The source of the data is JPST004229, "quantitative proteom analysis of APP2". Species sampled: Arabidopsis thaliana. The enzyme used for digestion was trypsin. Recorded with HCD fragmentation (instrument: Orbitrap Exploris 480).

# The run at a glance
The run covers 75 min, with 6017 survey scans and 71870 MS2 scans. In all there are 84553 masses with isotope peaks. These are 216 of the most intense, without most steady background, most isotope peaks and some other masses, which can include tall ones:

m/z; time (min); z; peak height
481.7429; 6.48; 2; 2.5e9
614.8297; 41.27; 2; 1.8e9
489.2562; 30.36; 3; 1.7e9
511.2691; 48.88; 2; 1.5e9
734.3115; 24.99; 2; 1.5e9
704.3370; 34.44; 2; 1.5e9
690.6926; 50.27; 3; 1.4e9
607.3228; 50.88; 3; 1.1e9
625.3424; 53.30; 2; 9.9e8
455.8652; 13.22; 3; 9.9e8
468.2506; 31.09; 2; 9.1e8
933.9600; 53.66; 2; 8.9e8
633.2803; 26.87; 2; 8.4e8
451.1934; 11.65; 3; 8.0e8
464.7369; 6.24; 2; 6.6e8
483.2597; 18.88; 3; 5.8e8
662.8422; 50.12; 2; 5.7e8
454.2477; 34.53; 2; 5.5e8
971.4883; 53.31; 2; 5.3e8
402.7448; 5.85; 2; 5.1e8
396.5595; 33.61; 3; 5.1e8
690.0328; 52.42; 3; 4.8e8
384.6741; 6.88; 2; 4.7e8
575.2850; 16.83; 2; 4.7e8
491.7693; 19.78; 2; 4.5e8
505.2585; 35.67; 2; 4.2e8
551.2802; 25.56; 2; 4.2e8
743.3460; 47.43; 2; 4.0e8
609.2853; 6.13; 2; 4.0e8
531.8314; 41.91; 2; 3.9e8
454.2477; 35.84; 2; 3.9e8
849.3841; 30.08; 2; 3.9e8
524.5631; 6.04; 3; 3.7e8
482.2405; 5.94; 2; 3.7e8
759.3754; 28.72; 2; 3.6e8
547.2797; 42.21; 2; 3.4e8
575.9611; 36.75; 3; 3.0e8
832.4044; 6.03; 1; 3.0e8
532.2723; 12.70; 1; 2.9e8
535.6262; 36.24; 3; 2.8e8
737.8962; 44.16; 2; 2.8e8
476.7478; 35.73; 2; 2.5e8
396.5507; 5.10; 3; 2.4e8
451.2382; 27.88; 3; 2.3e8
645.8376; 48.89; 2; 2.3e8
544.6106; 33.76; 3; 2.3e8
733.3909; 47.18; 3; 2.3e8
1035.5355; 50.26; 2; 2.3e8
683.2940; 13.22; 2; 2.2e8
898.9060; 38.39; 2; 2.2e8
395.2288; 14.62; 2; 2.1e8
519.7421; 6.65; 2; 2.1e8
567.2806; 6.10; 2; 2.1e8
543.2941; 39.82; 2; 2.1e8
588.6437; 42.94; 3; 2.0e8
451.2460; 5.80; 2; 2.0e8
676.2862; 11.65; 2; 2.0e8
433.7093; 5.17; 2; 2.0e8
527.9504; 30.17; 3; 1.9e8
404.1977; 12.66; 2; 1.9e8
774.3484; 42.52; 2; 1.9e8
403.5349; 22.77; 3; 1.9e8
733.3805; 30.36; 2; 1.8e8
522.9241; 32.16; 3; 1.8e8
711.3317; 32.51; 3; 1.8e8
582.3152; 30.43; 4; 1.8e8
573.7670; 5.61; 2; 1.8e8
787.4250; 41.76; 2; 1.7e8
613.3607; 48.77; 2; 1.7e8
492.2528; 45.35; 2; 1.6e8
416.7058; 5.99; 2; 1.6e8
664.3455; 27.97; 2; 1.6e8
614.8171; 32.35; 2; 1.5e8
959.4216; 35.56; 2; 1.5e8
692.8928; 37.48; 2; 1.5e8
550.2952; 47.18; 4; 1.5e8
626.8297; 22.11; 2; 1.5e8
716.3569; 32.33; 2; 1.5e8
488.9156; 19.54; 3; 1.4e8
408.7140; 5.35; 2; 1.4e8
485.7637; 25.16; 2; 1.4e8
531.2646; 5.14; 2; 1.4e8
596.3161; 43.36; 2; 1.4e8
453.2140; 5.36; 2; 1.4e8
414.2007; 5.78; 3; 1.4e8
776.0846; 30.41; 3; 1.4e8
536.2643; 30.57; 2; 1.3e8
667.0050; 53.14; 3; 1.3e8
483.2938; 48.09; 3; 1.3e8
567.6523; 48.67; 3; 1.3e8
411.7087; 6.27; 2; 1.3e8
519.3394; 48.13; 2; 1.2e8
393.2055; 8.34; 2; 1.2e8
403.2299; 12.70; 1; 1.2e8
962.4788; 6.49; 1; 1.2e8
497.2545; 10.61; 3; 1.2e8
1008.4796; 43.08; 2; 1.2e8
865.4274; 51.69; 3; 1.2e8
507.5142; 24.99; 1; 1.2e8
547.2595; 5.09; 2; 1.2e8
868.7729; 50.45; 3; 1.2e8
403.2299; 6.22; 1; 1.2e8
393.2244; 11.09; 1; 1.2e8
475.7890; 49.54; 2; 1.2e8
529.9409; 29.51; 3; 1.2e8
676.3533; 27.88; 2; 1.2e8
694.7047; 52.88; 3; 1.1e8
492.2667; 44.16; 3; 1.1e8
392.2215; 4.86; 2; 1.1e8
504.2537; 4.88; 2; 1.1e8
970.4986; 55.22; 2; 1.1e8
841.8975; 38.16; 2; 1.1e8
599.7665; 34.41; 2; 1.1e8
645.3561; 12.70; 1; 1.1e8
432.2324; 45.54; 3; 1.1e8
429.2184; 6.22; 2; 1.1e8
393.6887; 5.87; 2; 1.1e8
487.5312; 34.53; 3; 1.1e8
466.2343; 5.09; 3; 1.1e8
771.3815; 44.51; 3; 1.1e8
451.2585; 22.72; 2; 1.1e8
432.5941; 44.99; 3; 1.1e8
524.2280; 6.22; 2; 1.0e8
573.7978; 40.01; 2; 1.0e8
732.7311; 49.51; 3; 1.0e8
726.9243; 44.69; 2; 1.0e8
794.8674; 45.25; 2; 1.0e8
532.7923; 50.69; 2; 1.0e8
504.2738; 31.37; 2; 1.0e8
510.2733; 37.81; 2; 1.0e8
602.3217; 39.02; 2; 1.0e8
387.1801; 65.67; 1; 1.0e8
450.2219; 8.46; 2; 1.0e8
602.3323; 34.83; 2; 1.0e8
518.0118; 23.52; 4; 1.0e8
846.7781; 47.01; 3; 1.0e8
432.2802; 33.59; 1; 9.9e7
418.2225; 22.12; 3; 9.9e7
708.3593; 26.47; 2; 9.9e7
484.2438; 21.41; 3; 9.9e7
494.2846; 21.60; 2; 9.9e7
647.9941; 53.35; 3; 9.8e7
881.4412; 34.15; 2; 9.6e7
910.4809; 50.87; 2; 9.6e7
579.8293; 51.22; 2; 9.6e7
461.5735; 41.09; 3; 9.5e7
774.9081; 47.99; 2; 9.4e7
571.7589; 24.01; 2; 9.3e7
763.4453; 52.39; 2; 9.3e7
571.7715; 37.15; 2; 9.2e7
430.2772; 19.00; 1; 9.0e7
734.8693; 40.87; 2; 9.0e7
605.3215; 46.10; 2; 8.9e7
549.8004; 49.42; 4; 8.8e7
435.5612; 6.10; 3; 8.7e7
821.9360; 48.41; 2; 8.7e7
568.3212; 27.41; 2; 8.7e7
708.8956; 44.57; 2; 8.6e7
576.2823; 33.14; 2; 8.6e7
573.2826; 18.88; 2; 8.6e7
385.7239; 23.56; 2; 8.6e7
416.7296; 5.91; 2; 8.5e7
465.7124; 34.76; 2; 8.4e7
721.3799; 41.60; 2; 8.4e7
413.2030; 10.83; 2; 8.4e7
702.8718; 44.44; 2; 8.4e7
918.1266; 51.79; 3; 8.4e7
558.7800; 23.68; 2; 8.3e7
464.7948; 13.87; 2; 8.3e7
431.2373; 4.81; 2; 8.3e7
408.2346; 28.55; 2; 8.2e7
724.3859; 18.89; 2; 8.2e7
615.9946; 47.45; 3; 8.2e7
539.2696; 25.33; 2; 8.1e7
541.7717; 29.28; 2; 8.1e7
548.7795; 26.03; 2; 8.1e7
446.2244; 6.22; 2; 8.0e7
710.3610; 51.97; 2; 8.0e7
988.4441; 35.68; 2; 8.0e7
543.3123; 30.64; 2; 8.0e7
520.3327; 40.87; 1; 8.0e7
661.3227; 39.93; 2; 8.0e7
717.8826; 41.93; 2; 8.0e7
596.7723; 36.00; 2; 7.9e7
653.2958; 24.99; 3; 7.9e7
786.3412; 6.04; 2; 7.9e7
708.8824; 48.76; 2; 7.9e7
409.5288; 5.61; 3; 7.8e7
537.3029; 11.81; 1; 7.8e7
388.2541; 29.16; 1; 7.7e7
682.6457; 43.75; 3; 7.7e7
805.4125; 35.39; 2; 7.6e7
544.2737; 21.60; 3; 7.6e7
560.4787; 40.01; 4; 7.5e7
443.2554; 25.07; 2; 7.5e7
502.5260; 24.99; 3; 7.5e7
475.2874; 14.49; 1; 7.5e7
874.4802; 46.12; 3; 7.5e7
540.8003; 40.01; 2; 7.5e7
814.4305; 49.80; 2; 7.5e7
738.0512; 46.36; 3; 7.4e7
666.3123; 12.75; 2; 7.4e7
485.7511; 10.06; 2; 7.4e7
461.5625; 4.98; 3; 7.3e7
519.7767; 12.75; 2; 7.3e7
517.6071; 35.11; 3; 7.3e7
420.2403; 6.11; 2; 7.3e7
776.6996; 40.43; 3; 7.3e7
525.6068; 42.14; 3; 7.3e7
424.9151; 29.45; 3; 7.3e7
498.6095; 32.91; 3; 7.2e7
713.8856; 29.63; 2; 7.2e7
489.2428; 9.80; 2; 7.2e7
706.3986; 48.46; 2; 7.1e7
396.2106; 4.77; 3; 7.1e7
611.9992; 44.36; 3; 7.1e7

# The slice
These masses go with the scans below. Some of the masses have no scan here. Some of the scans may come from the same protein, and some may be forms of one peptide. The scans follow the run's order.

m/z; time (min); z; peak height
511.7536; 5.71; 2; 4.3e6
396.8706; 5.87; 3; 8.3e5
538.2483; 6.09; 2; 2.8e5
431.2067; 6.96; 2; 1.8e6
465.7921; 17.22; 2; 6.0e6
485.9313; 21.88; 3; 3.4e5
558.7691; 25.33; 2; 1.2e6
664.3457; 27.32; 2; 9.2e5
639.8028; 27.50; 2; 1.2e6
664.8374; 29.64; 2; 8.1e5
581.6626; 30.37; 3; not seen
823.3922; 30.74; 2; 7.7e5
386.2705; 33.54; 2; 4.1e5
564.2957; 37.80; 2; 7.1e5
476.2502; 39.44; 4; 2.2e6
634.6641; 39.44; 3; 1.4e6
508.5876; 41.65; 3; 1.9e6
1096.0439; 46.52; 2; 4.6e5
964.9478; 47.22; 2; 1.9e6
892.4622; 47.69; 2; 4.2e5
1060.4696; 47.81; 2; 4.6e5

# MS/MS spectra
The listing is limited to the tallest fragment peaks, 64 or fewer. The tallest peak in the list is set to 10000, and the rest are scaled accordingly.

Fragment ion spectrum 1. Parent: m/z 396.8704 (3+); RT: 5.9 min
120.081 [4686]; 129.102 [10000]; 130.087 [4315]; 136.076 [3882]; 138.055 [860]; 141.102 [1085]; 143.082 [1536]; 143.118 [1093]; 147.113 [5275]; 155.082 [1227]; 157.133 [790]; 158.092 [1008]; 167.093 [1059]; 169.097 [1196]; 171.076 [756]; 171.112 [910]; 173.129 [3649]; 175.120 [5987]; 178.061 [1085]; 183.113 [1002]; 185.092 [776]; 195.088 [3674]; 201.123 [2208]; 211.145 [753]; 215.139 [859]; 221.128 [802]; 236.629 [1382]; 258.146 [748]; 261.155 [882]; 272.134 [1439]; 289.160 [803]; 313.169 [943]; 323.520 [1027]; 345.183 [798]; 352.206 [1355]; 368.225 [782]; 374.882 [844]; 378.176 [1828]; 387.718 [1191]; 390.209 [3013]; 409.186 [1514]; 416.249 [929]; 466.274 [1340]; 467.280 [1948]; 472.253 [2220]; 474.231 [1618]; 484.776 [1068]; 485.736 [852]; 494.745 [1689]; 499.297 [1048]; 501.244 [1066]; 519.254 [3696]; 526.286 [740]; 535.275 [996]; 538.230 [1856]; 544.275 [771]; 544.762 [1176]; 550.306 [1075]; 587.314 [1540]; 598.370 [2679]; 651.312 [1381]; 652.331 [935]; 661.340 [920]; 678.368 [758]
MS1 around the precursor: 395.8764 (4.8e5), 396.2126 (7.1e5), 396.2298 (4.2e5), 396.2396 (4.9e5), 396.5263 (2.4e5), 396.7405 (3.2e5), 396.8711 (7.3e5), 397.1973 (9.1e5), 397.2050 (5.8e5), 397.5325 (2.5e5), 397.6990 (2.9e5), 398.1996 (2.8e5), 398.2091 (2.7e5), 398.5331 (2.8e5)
Marked peaks: y1 at 175.120, y2 at 289.160, y3 at 390.209, y4 at 519.254, y8²⁺ at 494.745, y9²⁺ at 544.275, b2 at 201.123, b4 at 472.253, b4²⁺ at 236.629, y1-NH3 at 158.092, y2-NH3 at 272.134, y4-H2O at 501.244, y8-H2O²⁺ at 485.736, y9-H2O²⁺ at 535.275, b2-H2O at 183.113, b6-H2O at 652.331, a2 at 173.129
First choice: TVRDPTETNR (almost certain, 99%)
From: RAF-like serine/threonine-protein kinase 24 (RAF24, O64768)

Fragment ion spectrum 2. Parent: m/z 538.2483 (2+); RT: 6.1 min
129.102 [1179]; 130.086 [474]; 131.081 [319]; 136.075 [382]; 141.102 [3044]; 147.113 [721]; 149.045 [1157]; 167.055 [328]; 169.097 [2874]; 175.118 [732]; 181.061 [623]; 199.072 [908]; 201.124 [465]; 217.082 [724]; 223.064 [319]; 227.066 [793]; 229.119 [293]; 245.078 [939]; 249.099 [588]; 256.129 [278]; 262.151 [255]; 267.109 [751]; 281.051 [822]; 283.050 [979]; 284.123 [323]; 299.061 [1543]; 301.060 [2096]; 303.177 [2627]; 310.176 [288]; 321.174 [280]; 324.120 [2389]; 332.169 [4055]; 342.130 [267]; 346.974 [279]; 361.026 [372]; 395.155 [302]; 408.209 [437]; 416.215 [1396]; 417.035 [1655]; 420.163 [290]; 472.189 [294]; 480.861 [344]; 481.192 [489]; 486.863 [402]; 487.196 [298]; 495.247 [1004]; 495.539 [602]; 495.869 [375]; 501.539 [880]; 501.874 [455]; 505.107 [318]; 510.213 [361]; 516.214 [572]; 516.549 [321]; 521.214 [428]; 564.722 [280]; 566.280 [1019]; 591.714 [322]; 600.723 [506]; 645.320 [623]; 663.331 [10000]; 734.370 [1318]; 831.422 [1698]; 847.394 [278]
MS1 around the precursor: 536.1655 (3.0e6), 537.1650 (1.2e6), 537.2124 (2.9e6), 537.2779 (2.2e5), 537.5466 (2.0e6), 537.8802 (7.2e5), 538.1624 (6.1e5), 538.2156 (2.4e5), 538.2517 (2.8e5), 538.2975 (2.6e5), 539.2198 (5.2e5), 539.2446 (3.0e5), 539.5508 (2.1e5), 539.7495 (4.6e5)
Marked peaks: y1 at 147.113, y3 at 321.174, y4 at 408.209, y6 at 566.280, y7 at 663.331, y7²⁺ at 332.169, y8 at 734.370, y9 at 831.422, y9²⁺ at 416.215, b2 at 245.078, b3 at 342.130, y1-H2O at 129.102, y1-NH3 at 130.086, y7-H2O at 645.320, b2-H2O at 227.066, b3-H2O at 324.120, b4-H2O at 395.155, a2 at 217.082, int PA-CO at 141.102, int PA at 169.097, int PAS at 256.129, int DPA at 284.123
First choice: EDPAPASSSSK (almost certain, 99%)
From: Photosystem I reaction center subunit IV A, chloroplastic (PSAE1, Q9S831)

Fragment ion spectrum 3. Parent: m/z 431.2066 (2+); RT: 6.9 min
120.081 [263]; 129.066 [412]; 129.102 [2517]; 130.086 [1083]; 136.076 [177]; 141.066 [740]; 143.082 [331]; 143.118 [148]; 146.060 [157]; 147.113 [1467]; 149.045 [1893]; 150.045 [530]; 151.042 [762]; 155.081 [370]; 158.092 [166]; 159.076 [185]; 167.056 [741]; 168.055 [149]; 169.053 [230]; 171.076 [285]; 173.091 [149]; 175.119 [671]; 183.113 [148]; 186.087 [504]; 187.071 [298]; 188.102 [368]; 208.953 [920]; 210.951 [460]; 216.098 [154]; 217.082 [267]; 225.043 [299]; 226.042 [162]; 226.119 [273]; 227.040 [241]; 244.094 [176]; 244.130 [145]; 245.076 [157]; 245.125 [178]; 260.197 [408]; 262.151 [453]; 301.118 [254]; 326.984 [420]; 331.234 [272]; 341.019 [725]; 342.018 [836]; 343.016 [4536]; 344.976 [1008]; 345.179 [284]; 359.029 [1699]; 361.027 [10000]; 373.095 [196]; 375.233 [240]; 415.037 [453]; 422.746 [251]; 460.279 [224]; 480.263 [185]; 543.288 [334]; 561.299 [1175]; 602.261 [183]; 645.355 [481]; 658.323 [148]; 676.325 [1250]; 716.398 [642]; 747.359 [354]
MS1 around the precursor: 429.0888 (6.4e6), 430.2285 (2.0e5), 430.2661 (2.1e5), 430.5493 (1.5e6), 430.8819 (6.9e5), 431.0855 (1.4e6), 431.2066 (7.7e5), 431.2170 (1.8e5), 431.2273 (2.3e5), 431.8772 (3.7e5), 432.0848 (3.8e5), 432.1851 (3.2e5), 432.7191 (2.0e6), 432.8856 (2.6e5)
Marked peaks: y1 at 175.119, y2 at 262.151, y3 at 375.233, y5 at 561.299, y6 at 676.325, y7 at 747.359, b3 at 186.087, b4 at 301.118, y2-NH3 at 245.125, y5-H2O at 543.288, a3 at 158.092
First choice: GGADEGLSR (highly likely, 90%)
From: Asparagine--tRNA ligase, chloroplastic/mitochondrial (SYNO, O48593)
Another precursor seems to contribute: NTDDKAGQEALK, 3+, precursor 430.55. Ions: y1 at 147.113, b2 at 216.098, y2 at 260.197, y3 at 331.234, y4 at 460.279, y6 at 645.355, y7 at 716.398

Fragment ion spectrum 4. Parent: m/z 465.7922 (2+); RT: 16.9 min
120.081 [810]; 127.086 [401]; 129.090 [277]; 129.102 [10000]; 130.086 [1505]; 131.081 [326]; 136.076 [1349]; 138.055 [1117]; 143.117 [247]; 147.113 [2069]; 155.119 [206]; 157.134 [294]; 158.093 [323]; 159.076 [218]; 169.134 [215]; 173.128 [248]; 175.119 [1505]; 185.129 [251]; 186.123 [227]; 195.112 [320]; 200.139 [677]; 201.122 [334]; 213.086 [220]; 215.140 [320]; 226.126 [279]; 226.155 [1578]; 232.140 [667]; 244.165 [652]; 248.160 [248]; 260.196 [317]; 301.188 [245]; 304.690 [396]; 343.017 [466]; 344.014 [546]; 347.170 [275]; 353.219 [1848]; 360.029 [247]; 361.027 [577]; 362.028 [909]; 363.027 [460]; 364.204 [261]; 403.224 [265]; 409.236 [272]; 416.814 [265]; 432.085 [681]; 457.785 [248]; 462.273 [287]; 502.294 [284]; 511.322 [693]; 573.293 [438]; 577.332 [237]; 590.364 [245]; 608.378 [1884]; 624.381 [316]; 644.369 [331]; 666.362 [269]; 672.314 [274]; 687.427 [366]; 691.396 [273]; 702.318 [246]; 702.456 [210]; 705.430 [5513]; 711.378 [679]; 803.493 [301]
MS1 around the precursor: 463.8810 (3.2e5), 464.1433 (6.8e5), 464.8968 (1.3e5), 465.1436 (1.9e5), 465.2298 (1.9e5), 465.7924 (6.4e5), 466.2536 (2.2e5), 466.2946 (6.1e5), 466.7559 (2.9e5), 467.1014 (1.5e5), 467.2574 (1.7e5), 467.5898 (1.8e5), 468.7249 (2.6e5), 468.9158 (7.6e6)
Marked peaks: y1 at 147.113, y2 at 244.165, y3 at 301.188, y5 at 511.322, y6 at 608.378, y6²⁺ at 304.690, y7 at 705.430, y7²⁺ at 353.219, b2 at 226.155, b7 at 687.427, y1-H2O at 129.102, y1-NH3 at 130.086, int PPPIG at 462.273
First choice: PKPPPIGPK (almost certain, 99%)
From: Photosystem I reaction center subunit IV A, chloroplastic (PSAE1, Q9S831)

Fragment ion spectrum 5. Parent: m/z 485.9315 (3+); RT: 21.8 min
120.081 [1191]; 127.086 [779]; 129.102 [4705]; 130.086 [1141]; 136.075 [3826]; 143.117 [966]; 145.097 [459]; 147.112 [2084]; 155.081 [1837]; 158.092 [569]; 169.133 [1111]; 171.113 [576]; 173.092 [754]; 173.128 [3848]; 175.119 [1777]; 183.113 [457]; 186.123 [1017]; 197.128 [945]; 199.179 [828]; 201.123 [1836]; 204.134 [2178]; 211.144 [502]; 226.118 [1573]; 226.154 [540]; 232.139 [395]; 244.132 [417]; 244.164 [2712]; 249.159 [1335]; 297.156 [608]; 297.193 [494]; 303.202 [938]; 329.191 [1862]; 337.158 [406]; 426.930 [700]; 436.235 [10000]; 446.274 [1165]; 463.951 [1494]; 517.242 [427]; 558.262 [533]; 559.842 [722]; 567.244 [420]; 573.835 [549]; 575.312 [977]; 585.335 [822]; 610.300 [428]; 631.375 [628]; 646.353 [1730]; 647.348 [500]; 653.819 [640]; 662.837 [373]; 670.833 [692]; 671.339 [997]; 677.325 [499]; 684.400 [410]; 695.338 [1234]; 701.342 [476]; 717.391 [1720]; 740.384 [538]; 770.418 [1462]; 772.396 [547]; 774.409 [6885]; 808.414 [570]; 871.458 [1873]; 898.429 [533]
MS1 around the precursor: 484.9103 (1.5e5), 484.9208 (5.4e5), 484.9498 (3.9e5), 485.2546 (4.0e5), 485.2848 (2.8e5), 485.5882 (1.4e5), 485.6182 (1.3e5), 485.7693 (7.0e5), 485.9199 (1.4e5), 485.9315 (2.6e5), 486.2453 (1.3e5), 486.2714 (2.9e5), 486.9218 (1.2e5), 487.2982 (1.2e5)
Marked peaks: y1 at 147.112, y2 at 244.164, y4²⁺ at 244.132, y6 at 701.342, y7 at 772.396, y8 at 871.458, y8²⁺ at 436.235, b6 at 585.335, b7 at 684.400, y1-H2O at 129.102, y1-NH3 at 130.086, y2-H2O at 226.154, b2-NH3 at 226.118
First choice: KNVGSVVAVDQDPK (highly likely, 85%); or another sequence or form (less likely, 15%)
From: Photosystem I reaction center subunit IV A, chloroplastic (PSAE1, Q9S831) (or a close relative)

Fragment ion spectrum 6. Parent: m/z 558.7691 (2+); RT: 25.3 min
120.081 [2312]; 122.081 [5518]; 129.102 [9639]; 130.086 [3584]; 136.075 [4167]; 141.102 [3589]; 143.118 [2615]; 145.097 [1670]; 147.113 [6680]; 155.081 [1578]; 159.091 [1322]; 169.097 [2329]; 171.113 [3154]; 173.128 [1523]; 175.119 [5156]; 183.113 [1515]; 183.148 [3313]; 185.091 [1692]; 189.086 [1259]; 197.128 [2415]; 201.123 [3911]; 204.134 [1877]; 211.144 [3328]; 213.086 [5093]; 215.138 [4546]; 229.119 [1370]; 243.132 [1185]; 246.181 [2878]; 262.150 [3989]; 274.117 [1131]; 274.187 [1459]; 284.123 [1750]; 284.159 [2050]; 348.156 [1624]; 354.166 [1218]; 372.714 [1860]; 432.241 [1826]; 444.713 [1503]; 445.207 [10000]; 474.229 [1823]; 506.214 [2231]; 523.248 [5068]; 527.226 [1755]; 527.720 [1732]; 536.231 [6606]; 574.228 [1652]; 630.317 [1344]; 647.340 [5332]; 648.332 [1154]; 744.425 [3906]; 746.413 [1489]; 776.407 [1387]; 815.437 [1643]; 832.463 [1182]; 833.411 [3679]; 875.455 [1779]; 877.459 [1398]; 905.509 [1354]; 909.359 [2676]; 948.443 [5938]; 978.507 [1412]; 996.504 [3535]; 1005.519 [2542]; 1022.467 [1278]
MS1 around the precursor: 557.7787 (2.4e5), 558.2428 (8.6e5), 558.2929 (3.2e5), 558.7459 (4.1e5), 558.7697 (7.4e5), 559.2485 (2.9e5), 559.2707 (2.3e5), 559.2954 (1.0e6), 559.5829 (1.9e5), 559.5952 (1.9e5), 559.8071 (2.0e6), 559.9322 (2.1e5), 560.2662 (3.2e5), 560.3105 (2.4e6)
Marked peaks: y1 at 147.113, y2 at 246.181, y4 at 432.241, y6 at 647.340, y7 at 833.411, y8 at 948.443, y9²⁺ at 523.248, b2 at 169.097, b3 at 284.123, y1-H2O at 129.102, y1-NH3 at 130.086, y6-NH3 at 630.317, a2 at 141.102, W immonium at 159.091
First choice: APDWSQGEVK (almost certain, 99%)
From: NADH-cytochrome b5 reductase-like protein (CBR2, P83291)

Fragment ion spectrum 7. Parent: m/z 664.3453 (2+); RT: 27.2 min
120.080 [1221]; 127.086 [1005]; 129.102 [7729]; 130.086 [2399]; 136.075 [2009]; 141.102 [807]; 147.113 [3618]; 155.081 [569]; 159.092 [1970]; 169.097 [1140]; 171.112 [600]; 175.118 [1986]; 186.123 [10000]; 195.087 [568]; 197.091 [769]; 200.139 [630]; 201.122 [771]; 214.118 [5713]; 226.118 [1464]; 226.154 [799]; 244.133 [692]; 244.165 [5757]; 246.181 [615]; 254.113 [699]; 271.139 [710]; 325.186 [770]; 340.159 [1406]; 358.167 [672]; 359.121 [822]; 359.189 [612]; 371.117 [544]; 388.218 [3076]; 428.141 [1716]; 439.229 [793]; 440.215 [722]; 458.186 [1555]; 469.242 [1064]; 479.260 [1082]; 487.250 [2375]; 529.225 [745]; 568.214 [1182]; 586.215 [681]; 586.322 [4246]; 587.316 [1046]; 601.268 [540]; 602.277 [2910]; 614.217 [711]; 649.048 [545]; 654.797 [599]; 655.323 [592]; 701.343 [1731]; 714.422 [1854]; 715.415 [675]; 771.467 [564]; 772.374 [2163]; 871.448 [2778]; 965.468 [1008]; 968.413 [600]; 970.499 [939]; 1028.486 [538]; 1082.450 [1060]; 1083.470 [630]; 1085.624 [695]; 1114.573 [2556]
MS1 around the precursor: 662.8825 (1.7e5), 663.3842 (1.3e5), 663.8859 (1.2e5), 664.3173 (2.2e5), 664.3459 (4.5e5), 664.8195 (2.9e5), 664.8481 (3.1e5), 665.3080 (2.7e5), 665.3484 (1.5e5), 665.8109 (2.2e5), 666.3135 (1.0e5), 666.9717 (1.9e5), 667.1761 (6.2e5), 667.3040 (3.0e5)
Relative to scan 5, the neutral mass is about 128.10 Da lighter. Shared peaks include that scan's y1, y2, y6 and y8.
Marked peaks: y1 at 147.113, y2 at 244.165, y3 at 359.189, y4 at 487.250, y5 at 602.277, y6 at 701.343, y7 at 772.374, y8 at 871.448, y11 at 1114.573, b2 at 214.118, b3 at 271.139, b4 at 358.167, y1-H2O at 129.102, y1-NH3 at 130.086, y2-H2O at 226.154, y4-H2O at 469.242, b2-NH3 at 197.091, b3-NH3 at 254.113, b4-H2O at 340.159, b5-H2O at 439.229, b5-NH3 at 440.215, a2 at 186.123, int VA at 171.112, int DQD at 359.121, int VDQD at 458.186
First choice: NVGSVVAVDQDPK (almost certain, 99%)
From: Photosystem I reaction center subunit IV A, chloroplastic (PSAE1, Q9S831) (or a close relative)

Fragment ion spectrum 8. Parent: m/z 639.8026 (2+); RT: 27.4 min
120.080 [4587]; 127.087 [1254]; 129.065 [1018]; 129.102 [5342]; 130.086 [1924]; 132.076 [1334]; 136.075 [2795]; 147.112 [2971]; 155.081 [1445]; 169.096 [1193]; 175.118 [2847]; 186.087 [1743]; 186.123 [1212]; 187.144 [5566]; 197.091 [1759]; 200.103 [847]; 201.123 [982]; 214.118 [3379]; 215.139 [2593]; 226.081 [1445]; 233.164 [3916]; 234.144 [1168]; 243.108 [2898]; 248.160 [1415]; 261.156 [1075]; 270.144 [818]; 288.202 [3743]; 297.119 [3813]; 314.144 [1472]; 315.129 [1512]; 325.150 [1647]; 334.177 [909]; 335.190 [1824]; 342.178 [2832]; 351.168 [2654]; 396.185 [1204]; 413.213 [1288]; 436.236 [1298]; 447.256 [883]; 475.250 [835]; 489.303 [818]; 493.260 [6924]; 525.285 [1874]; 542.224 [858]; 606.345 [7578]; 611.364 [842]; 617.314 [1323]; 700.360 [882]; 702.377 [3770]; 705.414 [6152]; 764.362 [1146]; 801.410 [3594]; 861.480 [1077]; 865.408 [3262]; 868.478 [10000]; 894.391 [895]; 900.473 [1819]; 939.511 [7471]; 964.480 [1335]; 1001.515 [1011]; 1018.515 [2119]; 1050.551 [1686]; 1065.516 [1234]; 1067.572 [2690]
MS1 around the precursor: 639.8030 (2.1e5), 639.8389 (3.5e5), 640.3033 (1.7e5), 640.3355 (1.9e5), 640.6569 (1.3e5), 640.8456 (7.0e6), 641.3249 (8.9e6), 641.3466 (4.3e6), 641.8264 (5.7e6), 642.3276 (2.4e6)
Marked peaks: y1 at 175.118, y2 at 288.202, y5 at 617.314, y6 at 764.362, y7 at 865.408, y8 at 964.480, b3 at 315.129, y6-CH4SO at 700.360, y7-CH4SO at 801.410, y8-CH4SO at 900.473, b3-H2O at 297.119, b4-H2O at 396.185
First choice: EGQVTM[+15.9949]DVDLR (highly likely, 90%)
From: Calcium-dependent lipid-binding protein (CLB, Q9LEX1)

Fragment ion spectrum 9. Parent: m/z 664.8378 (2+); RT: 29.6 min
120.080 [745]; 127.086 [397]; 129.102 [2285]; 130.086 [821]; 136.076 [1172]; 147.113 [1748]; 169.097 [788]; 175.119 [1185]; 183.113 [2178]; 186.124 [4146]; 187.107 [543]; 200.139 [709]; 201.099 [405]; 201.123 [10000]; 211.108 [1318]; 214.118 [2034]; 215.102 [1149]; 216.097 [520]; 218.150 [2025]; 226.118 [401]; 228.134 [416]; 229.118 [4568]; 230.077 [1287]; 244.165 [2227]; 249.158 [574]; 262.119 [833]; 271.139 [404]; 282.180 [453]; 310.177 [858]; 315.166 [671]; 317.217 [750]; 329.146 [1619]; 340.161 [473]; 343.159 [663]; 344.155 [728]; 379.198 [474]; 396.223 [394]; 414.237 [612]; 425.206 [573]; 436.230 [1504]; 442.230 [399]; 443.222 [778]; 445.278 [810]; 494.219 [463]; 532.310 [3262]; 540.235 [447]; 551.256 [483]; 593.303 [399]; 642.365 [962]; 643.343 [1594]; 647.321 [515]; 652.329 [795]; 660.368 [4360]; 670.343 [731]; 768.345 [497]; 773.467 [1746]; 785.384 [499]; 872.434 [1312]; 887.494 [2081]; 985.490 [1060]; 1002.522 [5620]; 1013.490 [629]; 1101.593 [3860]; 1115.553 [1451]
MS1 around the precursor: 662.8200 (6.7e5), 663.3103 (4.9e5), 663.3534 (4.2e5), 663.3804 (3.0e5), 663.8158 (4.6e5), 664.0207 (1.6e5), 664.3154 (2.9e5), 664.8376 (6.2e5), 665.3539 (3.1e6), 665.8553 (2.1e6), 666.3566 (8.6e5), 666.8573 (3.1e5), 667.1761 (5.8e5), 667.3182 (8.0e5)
Relative to scan 7, this peptide measures about 0.99 Da heavier. Shared peaks include scan 7's b2, b3, y1 and y2. Moved by the same mass: scan 7's y8 to 872.434, y11 to 1115.553.
Marked peaks: y1 at 147.113, y2 at 244.165, y8 at 872.434, y11 at 1115.553, b2 at 214.118, b3 at 271.139, y1-H2O at 129.102, y1-NH3 at 130.086, b4-H2O at 340.161, a2 at 186.124
First choice: NVGSVVAVDQ[+0.9840]DPK (more likely than not, 65%); or another sequence or form (less likely, 35%)
From: Photosystem I reaction center subunit IV A, chloroplastic (PSAE1, Q9S831) (or a close relative), if the peptide is right

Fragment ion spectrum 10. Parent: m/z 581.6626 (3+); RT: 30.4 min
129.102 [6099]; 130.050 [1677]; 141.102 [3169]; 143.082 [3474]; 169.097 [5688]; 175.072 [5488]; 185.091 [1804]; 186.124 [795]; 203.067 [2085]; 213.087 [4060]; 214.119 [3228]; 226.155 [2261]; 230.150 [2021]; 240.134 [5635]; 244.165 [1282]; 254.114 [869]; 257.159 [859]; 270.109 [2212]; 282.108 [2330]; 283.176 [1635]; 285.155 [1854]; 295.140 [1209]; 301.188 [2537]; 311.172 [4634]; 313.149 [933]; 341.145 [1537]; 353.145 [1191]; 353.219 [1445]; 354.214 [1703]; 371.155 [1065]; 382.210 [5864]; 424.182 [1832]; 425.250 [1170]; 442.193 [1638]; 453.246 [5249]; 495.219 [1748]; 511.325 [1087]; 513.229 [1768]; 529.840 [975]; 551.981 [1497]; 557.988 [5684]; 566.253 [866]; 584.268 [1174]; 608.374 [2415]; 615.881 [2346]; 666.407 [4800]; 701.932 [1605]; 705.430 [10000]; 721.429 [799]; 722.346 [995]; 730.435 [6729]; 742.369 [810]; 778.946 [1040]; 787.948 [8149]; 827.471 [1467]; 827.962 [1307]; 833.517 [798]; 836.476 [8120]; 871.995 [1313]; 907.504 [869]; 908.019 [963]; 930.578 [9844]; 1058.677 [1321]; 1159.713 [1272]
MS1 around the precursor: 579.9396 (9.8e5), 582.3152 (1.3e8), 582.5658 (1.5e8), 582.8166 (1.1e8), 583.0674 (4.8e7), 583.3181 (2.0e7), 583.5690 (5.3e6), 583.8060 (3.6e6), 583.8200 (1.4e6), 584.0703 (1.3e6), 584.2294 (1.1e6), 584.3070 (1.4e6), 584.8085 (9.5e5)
Relative to scan 4, the neutral mass is about 812.40 Da heavier. The peaks in common include scan 4's y2, y3, y5, y6, y7 and y7²⁺.
Marked peaks: y2 at 244.165, y3 at 301.188, y5 at 511.325, y6 at 608.374, y7 at 705.430, y7²⁺ at 353.219, y8 at 833.517, y9 at 930.578, y10 at 1058.677, y10²⁺ at 529.840, y11 at 1159.713, y12²⁺ at 615.881, y13²⁺ at 666.407, y14²⁺ at 701.932, y15²⁺ at 730.435, y16²⁺ at 787.948, y17²⁺ at 836.476, y17³⁺ at 557.988, b2 at 169.097, b4 at 341.145, b6 at 513.229, b7 at 584.268, y1-H2O at 129.102, y2-H2O at 226.155, y3-H2O at 283.176, y15-H2O²⁺ at 721.429, y16-H2O²⁺ at 778.946, y17-H2O²⁺ at 827.471, y17-NH3²⁺ at 827.962, b6-H2O at 495.219, b7-H2O at 566.253, a2 at 141.102, a4 at 313.149, precursor²⁺ at 871.995, int PD-CO at 185.091, int PD at 213.087, int TK at 230.150, int PDG at 270.109, int PDGAT at 442.193
First choice: APDGATATKPKPPPIGPK (almost certain, 99%)
From: Photosystem I reaction center subunit IV A, chloroplastic (PSAE1, Q9S831)

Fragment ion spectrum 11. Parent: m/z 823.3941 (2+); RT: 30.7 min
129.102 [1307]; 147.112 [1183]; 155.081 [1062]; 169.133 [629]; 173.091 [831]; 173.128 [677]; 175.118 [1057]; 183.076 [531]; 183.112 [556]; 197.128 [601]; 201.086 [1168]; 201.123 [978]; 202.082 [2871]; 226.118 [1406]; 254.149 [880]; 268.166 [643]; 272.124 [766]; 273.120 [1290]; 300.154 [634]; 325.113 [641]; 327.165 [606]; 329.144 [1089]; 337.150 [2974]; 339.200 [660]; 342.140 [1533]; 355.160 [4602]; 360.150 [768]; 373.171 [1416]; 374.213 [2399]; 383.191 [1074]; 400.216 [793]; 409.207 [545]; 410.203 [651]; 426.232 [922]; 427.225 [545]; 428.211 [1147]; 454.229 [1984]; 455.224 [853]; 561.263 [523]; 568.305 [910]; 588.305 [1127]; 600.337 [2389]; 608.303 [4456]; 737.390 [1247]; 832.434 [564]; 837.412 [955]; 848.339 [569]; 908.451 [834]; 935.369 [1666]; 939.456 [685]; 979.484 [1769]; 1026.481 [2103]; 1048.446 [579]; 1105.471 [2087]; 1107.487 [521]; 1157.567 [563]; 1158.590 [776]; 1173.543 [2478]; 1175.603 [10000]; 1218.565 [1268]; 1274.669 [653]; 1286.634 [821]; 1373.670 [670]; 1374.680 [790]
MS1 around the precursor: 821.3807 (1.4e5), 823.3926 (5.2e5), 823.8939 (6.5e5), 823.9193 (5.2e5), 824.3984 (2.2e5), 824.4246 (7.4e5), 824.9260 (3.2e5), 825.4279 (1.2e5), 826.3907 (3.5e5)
Marked peaks: y1 at 147.112, y5 at 600.337, y6 at 737.390, y8 at 939.456, y9 at 1026.481, y10 at 1173.543, y11 at 1286.634, y12 at 1373.670, b2 at 202.082, b3 at 273.120, b4 at 360.150, y1-H2O at 129.102, b4-H2O at 342.140, b5-H2O at 455.224, int PENI at 454.229, y12 iso1 at 1374.680
First choice: SNASLFSSDHPENIK (almost certain, 99%)
From: Flavonol-3-O-rhamnosyltransferase (UGT78D1, Q9S9P6)
Another precursor seems to contribute: EAATVPVAATQPSYNK, 2+, precursor 823.92. Ions: b2 at 201.086, b3 at 272.124, b4 at 373.171, y5 at 608.303, y7 at 837.412, y8 at 908.451, y9 at 979.484, y11 at 1175.603, y12 at 1274.669

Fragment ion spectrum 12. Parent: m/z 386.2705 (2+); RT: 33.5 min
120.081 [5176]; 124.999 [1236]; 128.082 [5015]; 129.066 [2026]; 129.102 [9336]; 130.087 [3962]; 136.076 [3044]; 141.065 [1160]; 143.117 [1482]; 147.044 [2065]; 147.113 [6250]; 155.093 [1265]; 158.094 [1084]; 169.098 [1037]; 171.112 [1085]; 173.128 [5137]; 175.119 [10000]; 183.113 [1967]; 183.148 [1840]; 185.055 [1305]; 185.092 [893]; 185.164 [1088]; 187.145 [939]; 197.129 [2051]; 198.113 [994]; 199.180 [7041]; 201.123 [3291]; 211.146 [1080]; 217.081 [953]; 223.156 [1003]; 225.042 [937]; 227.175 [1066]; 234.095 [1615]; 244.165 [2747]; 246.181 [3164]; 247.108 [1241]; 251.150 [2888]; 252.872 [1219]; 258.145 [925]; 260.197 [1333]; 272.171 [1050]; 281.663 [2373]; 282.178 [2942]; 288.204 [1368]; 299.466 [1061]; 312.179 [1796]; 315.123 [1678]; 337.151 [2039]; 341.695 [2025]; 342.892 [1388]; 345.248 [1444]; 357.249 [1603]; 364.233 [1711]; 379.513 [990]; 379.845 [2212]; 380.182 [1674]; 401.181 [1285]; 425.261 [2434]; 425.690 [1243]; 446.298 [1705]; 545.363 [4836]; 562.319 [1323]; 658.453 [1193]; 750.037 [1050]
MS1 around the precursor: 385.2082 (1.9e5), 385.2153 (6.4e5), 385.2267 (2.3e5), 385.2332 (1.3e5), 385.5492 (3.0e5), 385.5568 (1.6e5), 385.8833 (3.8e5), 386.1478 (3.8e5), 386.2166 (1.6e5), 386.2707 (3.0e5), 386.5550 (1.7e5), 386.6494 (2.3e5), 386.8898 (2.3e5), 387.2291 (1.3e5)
Marked peaks: y1 at 147.113, y2 at 246.181, y3 at 345.248, y4 at 446.298, y5 at 545.363, y6 at 658.453, b2 at 227.175, y1-H2O at 129.102, y1-NH3 at 130.087, a2 at 199.180
First choice: LIVTVVK (highly likely, 95%)
From: Calcium-dependent lipid-binding protein (CLB, Q9LEX1) (or a close relative)

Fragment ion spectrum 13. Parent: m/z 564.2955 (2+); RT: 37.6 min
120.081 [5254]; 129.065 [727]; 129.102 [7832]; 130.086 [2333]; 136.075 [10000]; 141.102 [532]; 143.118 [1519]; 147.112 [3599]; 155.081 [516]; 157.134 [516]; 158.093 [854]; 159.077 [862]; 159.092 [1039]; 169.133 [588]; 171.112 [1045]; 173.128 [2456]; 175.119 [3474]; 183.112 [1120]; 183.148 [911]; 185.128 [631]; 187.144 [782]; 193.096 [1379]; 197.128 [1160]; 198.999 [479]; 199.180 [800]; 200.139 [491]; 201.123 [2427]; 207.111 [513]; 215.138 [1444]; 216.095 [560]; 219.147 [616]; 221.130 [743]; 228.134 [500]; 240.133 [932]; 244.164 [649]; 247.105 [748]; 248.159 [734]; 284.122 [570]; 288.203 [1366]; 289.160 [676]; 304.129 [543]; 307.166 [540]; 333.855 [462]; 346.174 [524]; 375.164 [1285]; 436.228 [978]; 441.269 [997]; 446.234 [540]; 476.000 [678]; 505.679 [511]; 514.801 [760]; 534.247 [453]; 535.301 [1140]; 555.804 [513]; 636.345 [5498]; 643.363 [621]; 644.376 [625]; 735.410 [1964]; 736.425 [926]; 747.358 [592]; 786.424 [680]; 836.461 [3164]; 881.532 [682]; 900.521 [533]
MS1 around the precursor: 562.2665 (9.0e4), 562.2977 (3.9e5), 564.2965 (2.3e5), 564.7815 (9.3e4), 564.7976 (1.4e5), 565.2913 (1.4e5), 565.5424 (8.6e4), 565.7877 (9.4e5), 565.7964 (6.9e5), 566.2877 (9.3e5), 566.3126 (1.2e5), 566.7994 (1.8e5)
Marked peaks: y1 at 175.119, y2 at 289.160, y3 at 436.228, y4 at 535.301, y5 at 636.345, y6 at 735.410, y7 at 836.461, b2 at 129.065, y1-NH3 at 158.093, b4-H2O at 375.164, F immonium at 120.081, Y immonium at 136.075
First choice: AGYTVTVFNR (almost certain, 99%)
From: Probable 3-hydroxyisobutyrate dehydrogenase-like 1, mitochondrial (At4g29120, Q9SZE1)

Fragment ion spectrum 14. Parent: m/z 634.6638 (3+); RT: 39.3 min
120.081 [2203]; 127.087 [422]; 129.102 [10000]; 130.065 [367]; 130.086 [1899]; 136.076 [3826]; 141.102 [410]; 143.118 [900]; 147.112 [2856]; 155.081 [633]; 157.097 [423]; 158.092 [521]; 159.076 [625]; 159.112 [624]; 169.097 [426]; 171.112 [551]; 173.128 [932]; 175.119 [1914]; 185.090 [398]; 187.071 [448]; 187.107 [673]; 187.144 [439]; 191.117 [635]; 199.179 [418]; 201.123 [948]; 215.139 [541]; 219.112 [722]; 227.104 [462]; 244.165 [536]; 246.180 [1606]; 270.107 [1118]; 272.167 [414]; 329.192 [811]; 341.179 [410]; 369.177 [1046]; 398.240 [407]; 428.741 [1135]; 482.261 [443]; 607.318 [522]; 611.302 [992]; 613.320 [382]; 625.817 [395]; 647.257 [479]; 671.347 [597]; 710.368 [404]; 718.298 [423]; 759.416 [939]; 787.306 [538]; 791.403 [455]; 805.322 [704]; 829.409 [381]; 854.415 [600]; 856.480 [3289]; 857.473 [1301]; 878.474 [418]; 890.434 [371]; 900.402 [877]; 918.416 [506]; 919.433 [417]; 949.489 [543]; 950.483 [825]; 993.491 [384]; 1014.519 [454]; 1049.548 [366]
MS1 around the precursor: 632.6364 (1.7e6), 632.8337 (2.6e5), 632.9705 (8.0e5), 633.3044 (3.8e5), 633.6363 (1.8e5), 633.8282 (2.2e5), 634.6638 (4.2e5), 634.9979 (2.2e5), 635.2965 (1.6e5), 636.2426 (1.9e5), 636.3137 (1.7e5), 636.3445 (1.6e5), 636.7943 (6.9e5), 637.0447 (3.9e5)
Marked peaks: y1 at 147.112, y2 at 246.180, y7 at 759.416, y8 at 856.480, y8²⁺ at 428.741, b5 at 647.257, b6 at 718.298, b7 at 805.322, b8 at 918.416, y1-H2O at 129.102, y1-NH3 at 130.086, b7-H2O at 787.306, b8-CH4SO at 854.415, b8-H2O at 900.402, int PGD at 270.107, int PGDV at 369.177, int PGDVL at 482.261, int PGDVLE at 611.302, F immonium at 120.081
First choice: M[+15.9949]SQHFASLKPGDVLEVK (almost certain, 99%)
From: NADH-cytochrome b5 reductase-like protein (CBR2, P83291)

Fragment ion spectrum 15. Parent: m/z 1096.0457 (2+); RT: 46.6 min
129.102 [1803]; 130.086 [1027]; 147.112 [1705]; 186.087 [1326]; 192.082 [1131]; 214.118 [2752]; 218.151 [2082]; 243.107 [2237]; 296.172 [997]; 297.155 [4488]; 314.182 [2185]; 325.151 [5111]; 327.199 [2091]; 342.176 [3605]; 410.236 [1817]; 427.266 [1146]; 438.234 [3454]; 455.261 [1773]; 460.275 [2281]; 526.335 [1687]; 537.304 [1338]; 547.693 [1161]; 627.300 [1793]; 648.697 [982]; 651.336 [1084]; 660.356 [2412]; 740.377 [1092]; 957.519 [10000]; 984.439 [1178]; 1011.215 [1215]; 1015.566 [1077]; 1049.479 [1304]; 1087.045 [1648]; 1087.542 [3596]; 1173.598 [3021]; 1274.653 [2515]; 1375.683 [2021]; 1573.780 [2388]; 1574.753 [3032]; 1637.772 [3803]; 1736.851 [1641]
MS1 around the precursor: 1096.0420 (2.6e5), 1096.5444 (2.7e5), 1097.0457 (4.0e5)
Marked peaks: y1 at 147.112, y2 at 218.151, y4 at 460.275, y6 at 660.356, y9 at 957.519, y11 at 1173.598, y12 at 1274.653, y13 at 1375.683, y15 at 1637.772, y16 at 1736.851, b2 at 186.087, b3 at 243.107, b4 at 342.176, b5 at 455.261, y1-H2O at 129.102, y1-NH3 at 130.086, b4-NH3 at 325.151, b5-NH3 at 438.234, b6-NH3 at 537.304, b7-H2O at 651.336, a4 at 314.182, a5 at 427.266, precursor-H2O²⁺ at 1087.045, precursor-NH3²⁺ at 1087.542, int GGV at 214.118, int PSLAEE at 627.300
First choice: QGGVLVDM[+15.9949]TTSEPSLAEEIAK (almost certain, 99%)
From: Probable 3-hydroxyisobutyrate dehydrogenase-like 1, mitochondrial (At4g29120, Q9SZE1)

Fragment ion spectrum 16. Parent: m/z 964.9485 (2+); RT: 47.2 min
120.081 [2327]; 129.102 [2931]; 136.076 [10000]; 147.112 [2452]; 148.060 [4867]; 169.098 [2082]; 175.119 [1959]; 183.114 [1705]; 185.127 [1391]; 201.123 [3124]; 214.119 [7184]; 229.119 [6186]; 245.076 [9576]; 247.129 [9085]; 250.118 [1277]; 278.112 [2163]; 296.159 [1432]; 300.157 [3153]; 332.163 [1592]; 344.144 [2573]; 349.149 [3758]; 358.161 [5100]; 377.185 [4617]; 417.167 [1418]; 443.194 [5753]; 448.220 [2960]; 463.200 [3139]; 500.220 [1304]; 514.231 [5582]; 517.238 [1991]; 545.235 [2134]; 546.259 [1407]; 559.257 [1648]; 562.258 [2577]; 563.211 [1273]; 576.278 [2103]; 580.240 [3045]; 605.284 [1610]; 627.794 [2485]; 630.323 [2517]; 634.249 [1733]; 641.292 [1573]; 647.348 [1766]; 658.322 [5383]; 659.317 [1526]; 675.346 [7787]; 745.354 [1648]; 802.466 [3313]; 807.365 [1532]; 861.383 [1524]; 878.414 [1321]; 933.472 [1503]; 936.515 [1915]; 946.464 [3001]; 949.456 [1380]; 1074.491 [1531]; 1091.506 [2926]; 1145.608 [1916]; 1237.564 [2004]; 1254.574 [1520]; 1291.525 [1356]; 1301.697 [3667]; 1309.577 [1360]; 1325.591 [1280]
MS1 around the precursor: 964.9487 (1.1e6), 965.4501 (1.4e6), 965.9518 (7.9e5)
Marked peaks: y1 at 148.060, y2 at 247.129, b2 at 214.119, b3 at 377.185, b4 at 448.220, b5 at 562.258, b6 at 675.346, b10 at 1091.506, b11 at 1254.574, y2-H2O at 229.119, y3-H2O at 358.161, b5-NH3 at 545.235, b6-NH3 at 658.322, b7-NH3 at 745.354, b10-NH3 at 1074.491, b11-NH3 at 1237.564, a6 at 647.348, int IS-H2O at 183.114, int AL at 185.127, int IS at 201.123, int DE at 245.076, int NY-CO at 250.118, int NY at 278.112, int ALD at 300.157, int DEV at 344.144, int NYA at 349.149, Y immonium at 136.076
First choice: VNYANISTNNYALDEVE (almost certain, 99%)
From: Photosystem I reaction center subunit IV A, chloroplastic (PSAE1, Q9S831) (or a close relative)

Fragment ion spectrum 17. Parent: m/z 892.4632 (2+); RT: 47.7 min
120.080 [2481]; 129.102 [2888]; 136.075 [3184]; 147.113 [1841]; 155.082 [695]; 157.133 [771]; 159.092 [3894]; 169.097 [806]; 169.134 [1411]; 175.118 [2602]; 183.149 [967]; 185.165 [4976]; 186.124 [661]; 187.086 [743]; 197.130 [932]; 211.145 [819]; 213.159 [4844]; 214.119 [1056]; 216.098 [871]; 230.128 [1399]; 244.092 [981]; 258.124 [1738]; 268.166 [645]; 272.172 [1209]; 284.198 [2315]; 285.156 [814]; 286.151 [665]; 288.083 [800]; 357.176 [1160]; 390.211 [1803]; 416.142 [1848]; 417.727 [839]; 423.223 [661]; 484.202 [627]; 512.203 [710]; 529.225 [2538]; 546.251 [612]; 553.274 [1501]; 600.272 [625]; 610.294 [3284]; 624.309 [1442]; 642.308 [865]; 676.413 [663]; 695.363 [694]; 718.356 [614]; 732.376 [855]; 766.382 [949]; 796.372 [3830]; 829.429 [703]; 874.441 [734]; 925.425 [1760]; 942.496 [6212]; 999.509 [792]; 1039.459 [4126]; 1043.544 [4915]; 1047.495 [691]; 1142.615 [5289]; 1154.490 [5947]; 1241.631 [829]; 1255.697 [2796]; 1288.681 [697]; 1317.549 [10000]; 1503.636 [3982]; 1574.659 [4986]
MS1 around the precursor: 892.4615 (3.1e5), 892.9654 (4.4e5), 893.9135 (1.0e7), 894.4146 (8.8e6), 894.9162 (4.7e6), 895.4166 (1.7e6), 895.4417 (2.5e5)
Marked peaks: y1 at 175.118, y9²⁺ at 423.223, y10 at 942.496, y11 at 1043.544, y12 at 1142.615, y13 at 1255.697, b3 at 288.083, b4 at 416.142, b5 at 529.225, b6 at 642.308, b5-NH3 at 512.203, int AGS at 216.098, int PLG at 268.166, int DQL at 357.176
First choice: DGDQLIVTPLGAGSEVGR (almost certain, 99%)
From: Cleavage and polyadenylation specificity factor subunit 3-I (CPSF73-I, Q9C952)

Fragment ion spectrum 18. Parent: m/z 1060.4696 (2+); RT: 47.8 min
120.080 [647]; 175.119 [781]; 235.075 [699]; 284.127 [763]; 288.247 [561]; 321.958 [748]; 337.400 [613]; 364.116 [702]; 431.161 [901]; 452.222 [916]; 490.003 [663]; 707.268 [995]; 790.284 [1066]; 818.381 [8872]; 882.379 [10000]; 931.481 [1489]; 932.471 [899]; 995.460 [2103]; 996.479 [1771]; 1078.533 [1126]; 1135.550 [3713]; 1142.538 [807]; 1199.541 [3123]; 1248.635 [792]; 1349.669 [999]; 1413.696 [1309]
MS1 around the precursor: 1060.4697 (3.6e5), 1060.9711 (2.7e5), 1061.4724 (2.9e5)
Marked peaks: y1 at 175.119, y3 at 452.222, y7 at 882.379, y8 at 995.460, y9 at 1142.538, y10 at 1199.541, y12 at 1413.696, b6 at 707.268, y7-CH4SO at 818.381, y9-CH4SO at 1078.533, y10-CH4SO at 1135.550, y11-CH4SO at 1248.635, b3-H2O at 284.127, b4-H2O at 431.161, b7-H2O at 790.284, int SM[+15.9949] at 235.075, int SM[+15.9949]E at 364.116, F immonium at 120.080
First choice: DVSM[+15.9949]EETLGFIPGM[+15.9949]ENYR (highly likely, 90%)
From: Flavonol-3-O-rhamnosyltransferase (UGT78D1, Q9S9P6)

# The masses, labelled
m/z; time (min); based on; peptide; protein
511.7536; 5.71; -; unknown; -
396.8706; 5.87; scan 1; TVRDPTETNR; RAF24
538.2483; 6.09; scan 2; EDPAPASSSSK; PSAE1
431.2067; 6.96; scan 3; GGADEGLSR; SYNO
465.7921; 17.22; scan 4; PKPPPIGPK; PSAE1
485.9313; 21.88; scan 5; KNVGSVVAVDQDPK; PSAE1 (or a close relative)
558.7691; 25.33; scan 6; APDWSQGEVK; CBR2
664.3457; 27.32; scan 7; NVGSVVAVDQDPK; PSAE1 (or a close relative)
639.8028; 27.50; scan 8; EGQVTM[+15.9949]DVDLR; CLB
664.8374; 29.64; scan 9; NVGSVVAVDQ[+0.9840]DPK (uncertain); PSAE1 (or a close relative), if the peptide is right
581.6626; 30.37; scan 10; APDGATATKPKPPPIGPK; PSAE1
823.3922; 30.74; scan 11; SNASLFSSDHPENIK; UGT78D1
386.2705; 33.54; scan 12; LIVTVVK; CLB (or a close relative)
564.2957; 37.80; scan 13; AGYTVTVFNR; At4g29120
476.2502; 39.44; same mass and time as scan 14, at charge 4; M[+15.9949]SQHFASLKPGDVLEVK; CBR2
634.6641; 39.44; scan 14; M[+15.9949]SQHFASLKPGDVLEVK; CBR2
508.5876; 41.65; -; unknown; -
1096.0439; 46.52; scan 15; QGGVLVDM[+15.9949]TTSEPSLAEEIAK; At4g29120
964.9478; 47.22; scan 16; VNYANISTNNYALDEVE; PSAE1 (or a close relative)
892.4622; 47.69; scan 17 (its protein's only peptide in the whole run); DGDQLIVTPLGAGSEVGR; CPSF73-I (rests on one peptide)
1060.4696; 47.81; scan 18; DVSM[+15.9949]EETLGFIPGM[+15.9949]ENYR; UGT78D1

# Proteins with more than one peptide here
- Scans 2, 4, 5, 7, 10 and 16: 6 peptides of Photosystem I reaction center subunit IV A, chloroplastic (PSAE1, Q9S831). These scans cover residues 47-57, 65-82, 98-111 and 123-139 of its 143 residues. 3 of the peptides could also come from a close relative. Scan 9 may belong here too.
- Scans 6 and 14: 2 peptides of NADH-cytochrome b5 reductase-like protein (CBR2, P83291). These scans cover residues 159-175 and 303-312 of its 328 residues.
- Scans 8 and 12: 2 peptides of Calcium-dependent lipid-binding protein (CLB, Q9LEX1). These scans cover residues 135-145 and 265-271 of its 510 residues. 1 of the peptides could also come from a close relative.
- Scans 11 and 18: 2 peptides of Flavonol-3-O-rhamnosyltransferase (UGT78D1, Q9S9P6). These scans cover residues 52-66 and 164-181 of its 453 residues.
- Scans 13 and 15: 2 peptides of Probable 3-hydroxyisobutyrate dehydrogenase-like 1, mitochondrial (At4g29120, Q9SZE1). These scans cover residues 59-68 and 124-144 of its 334 residues.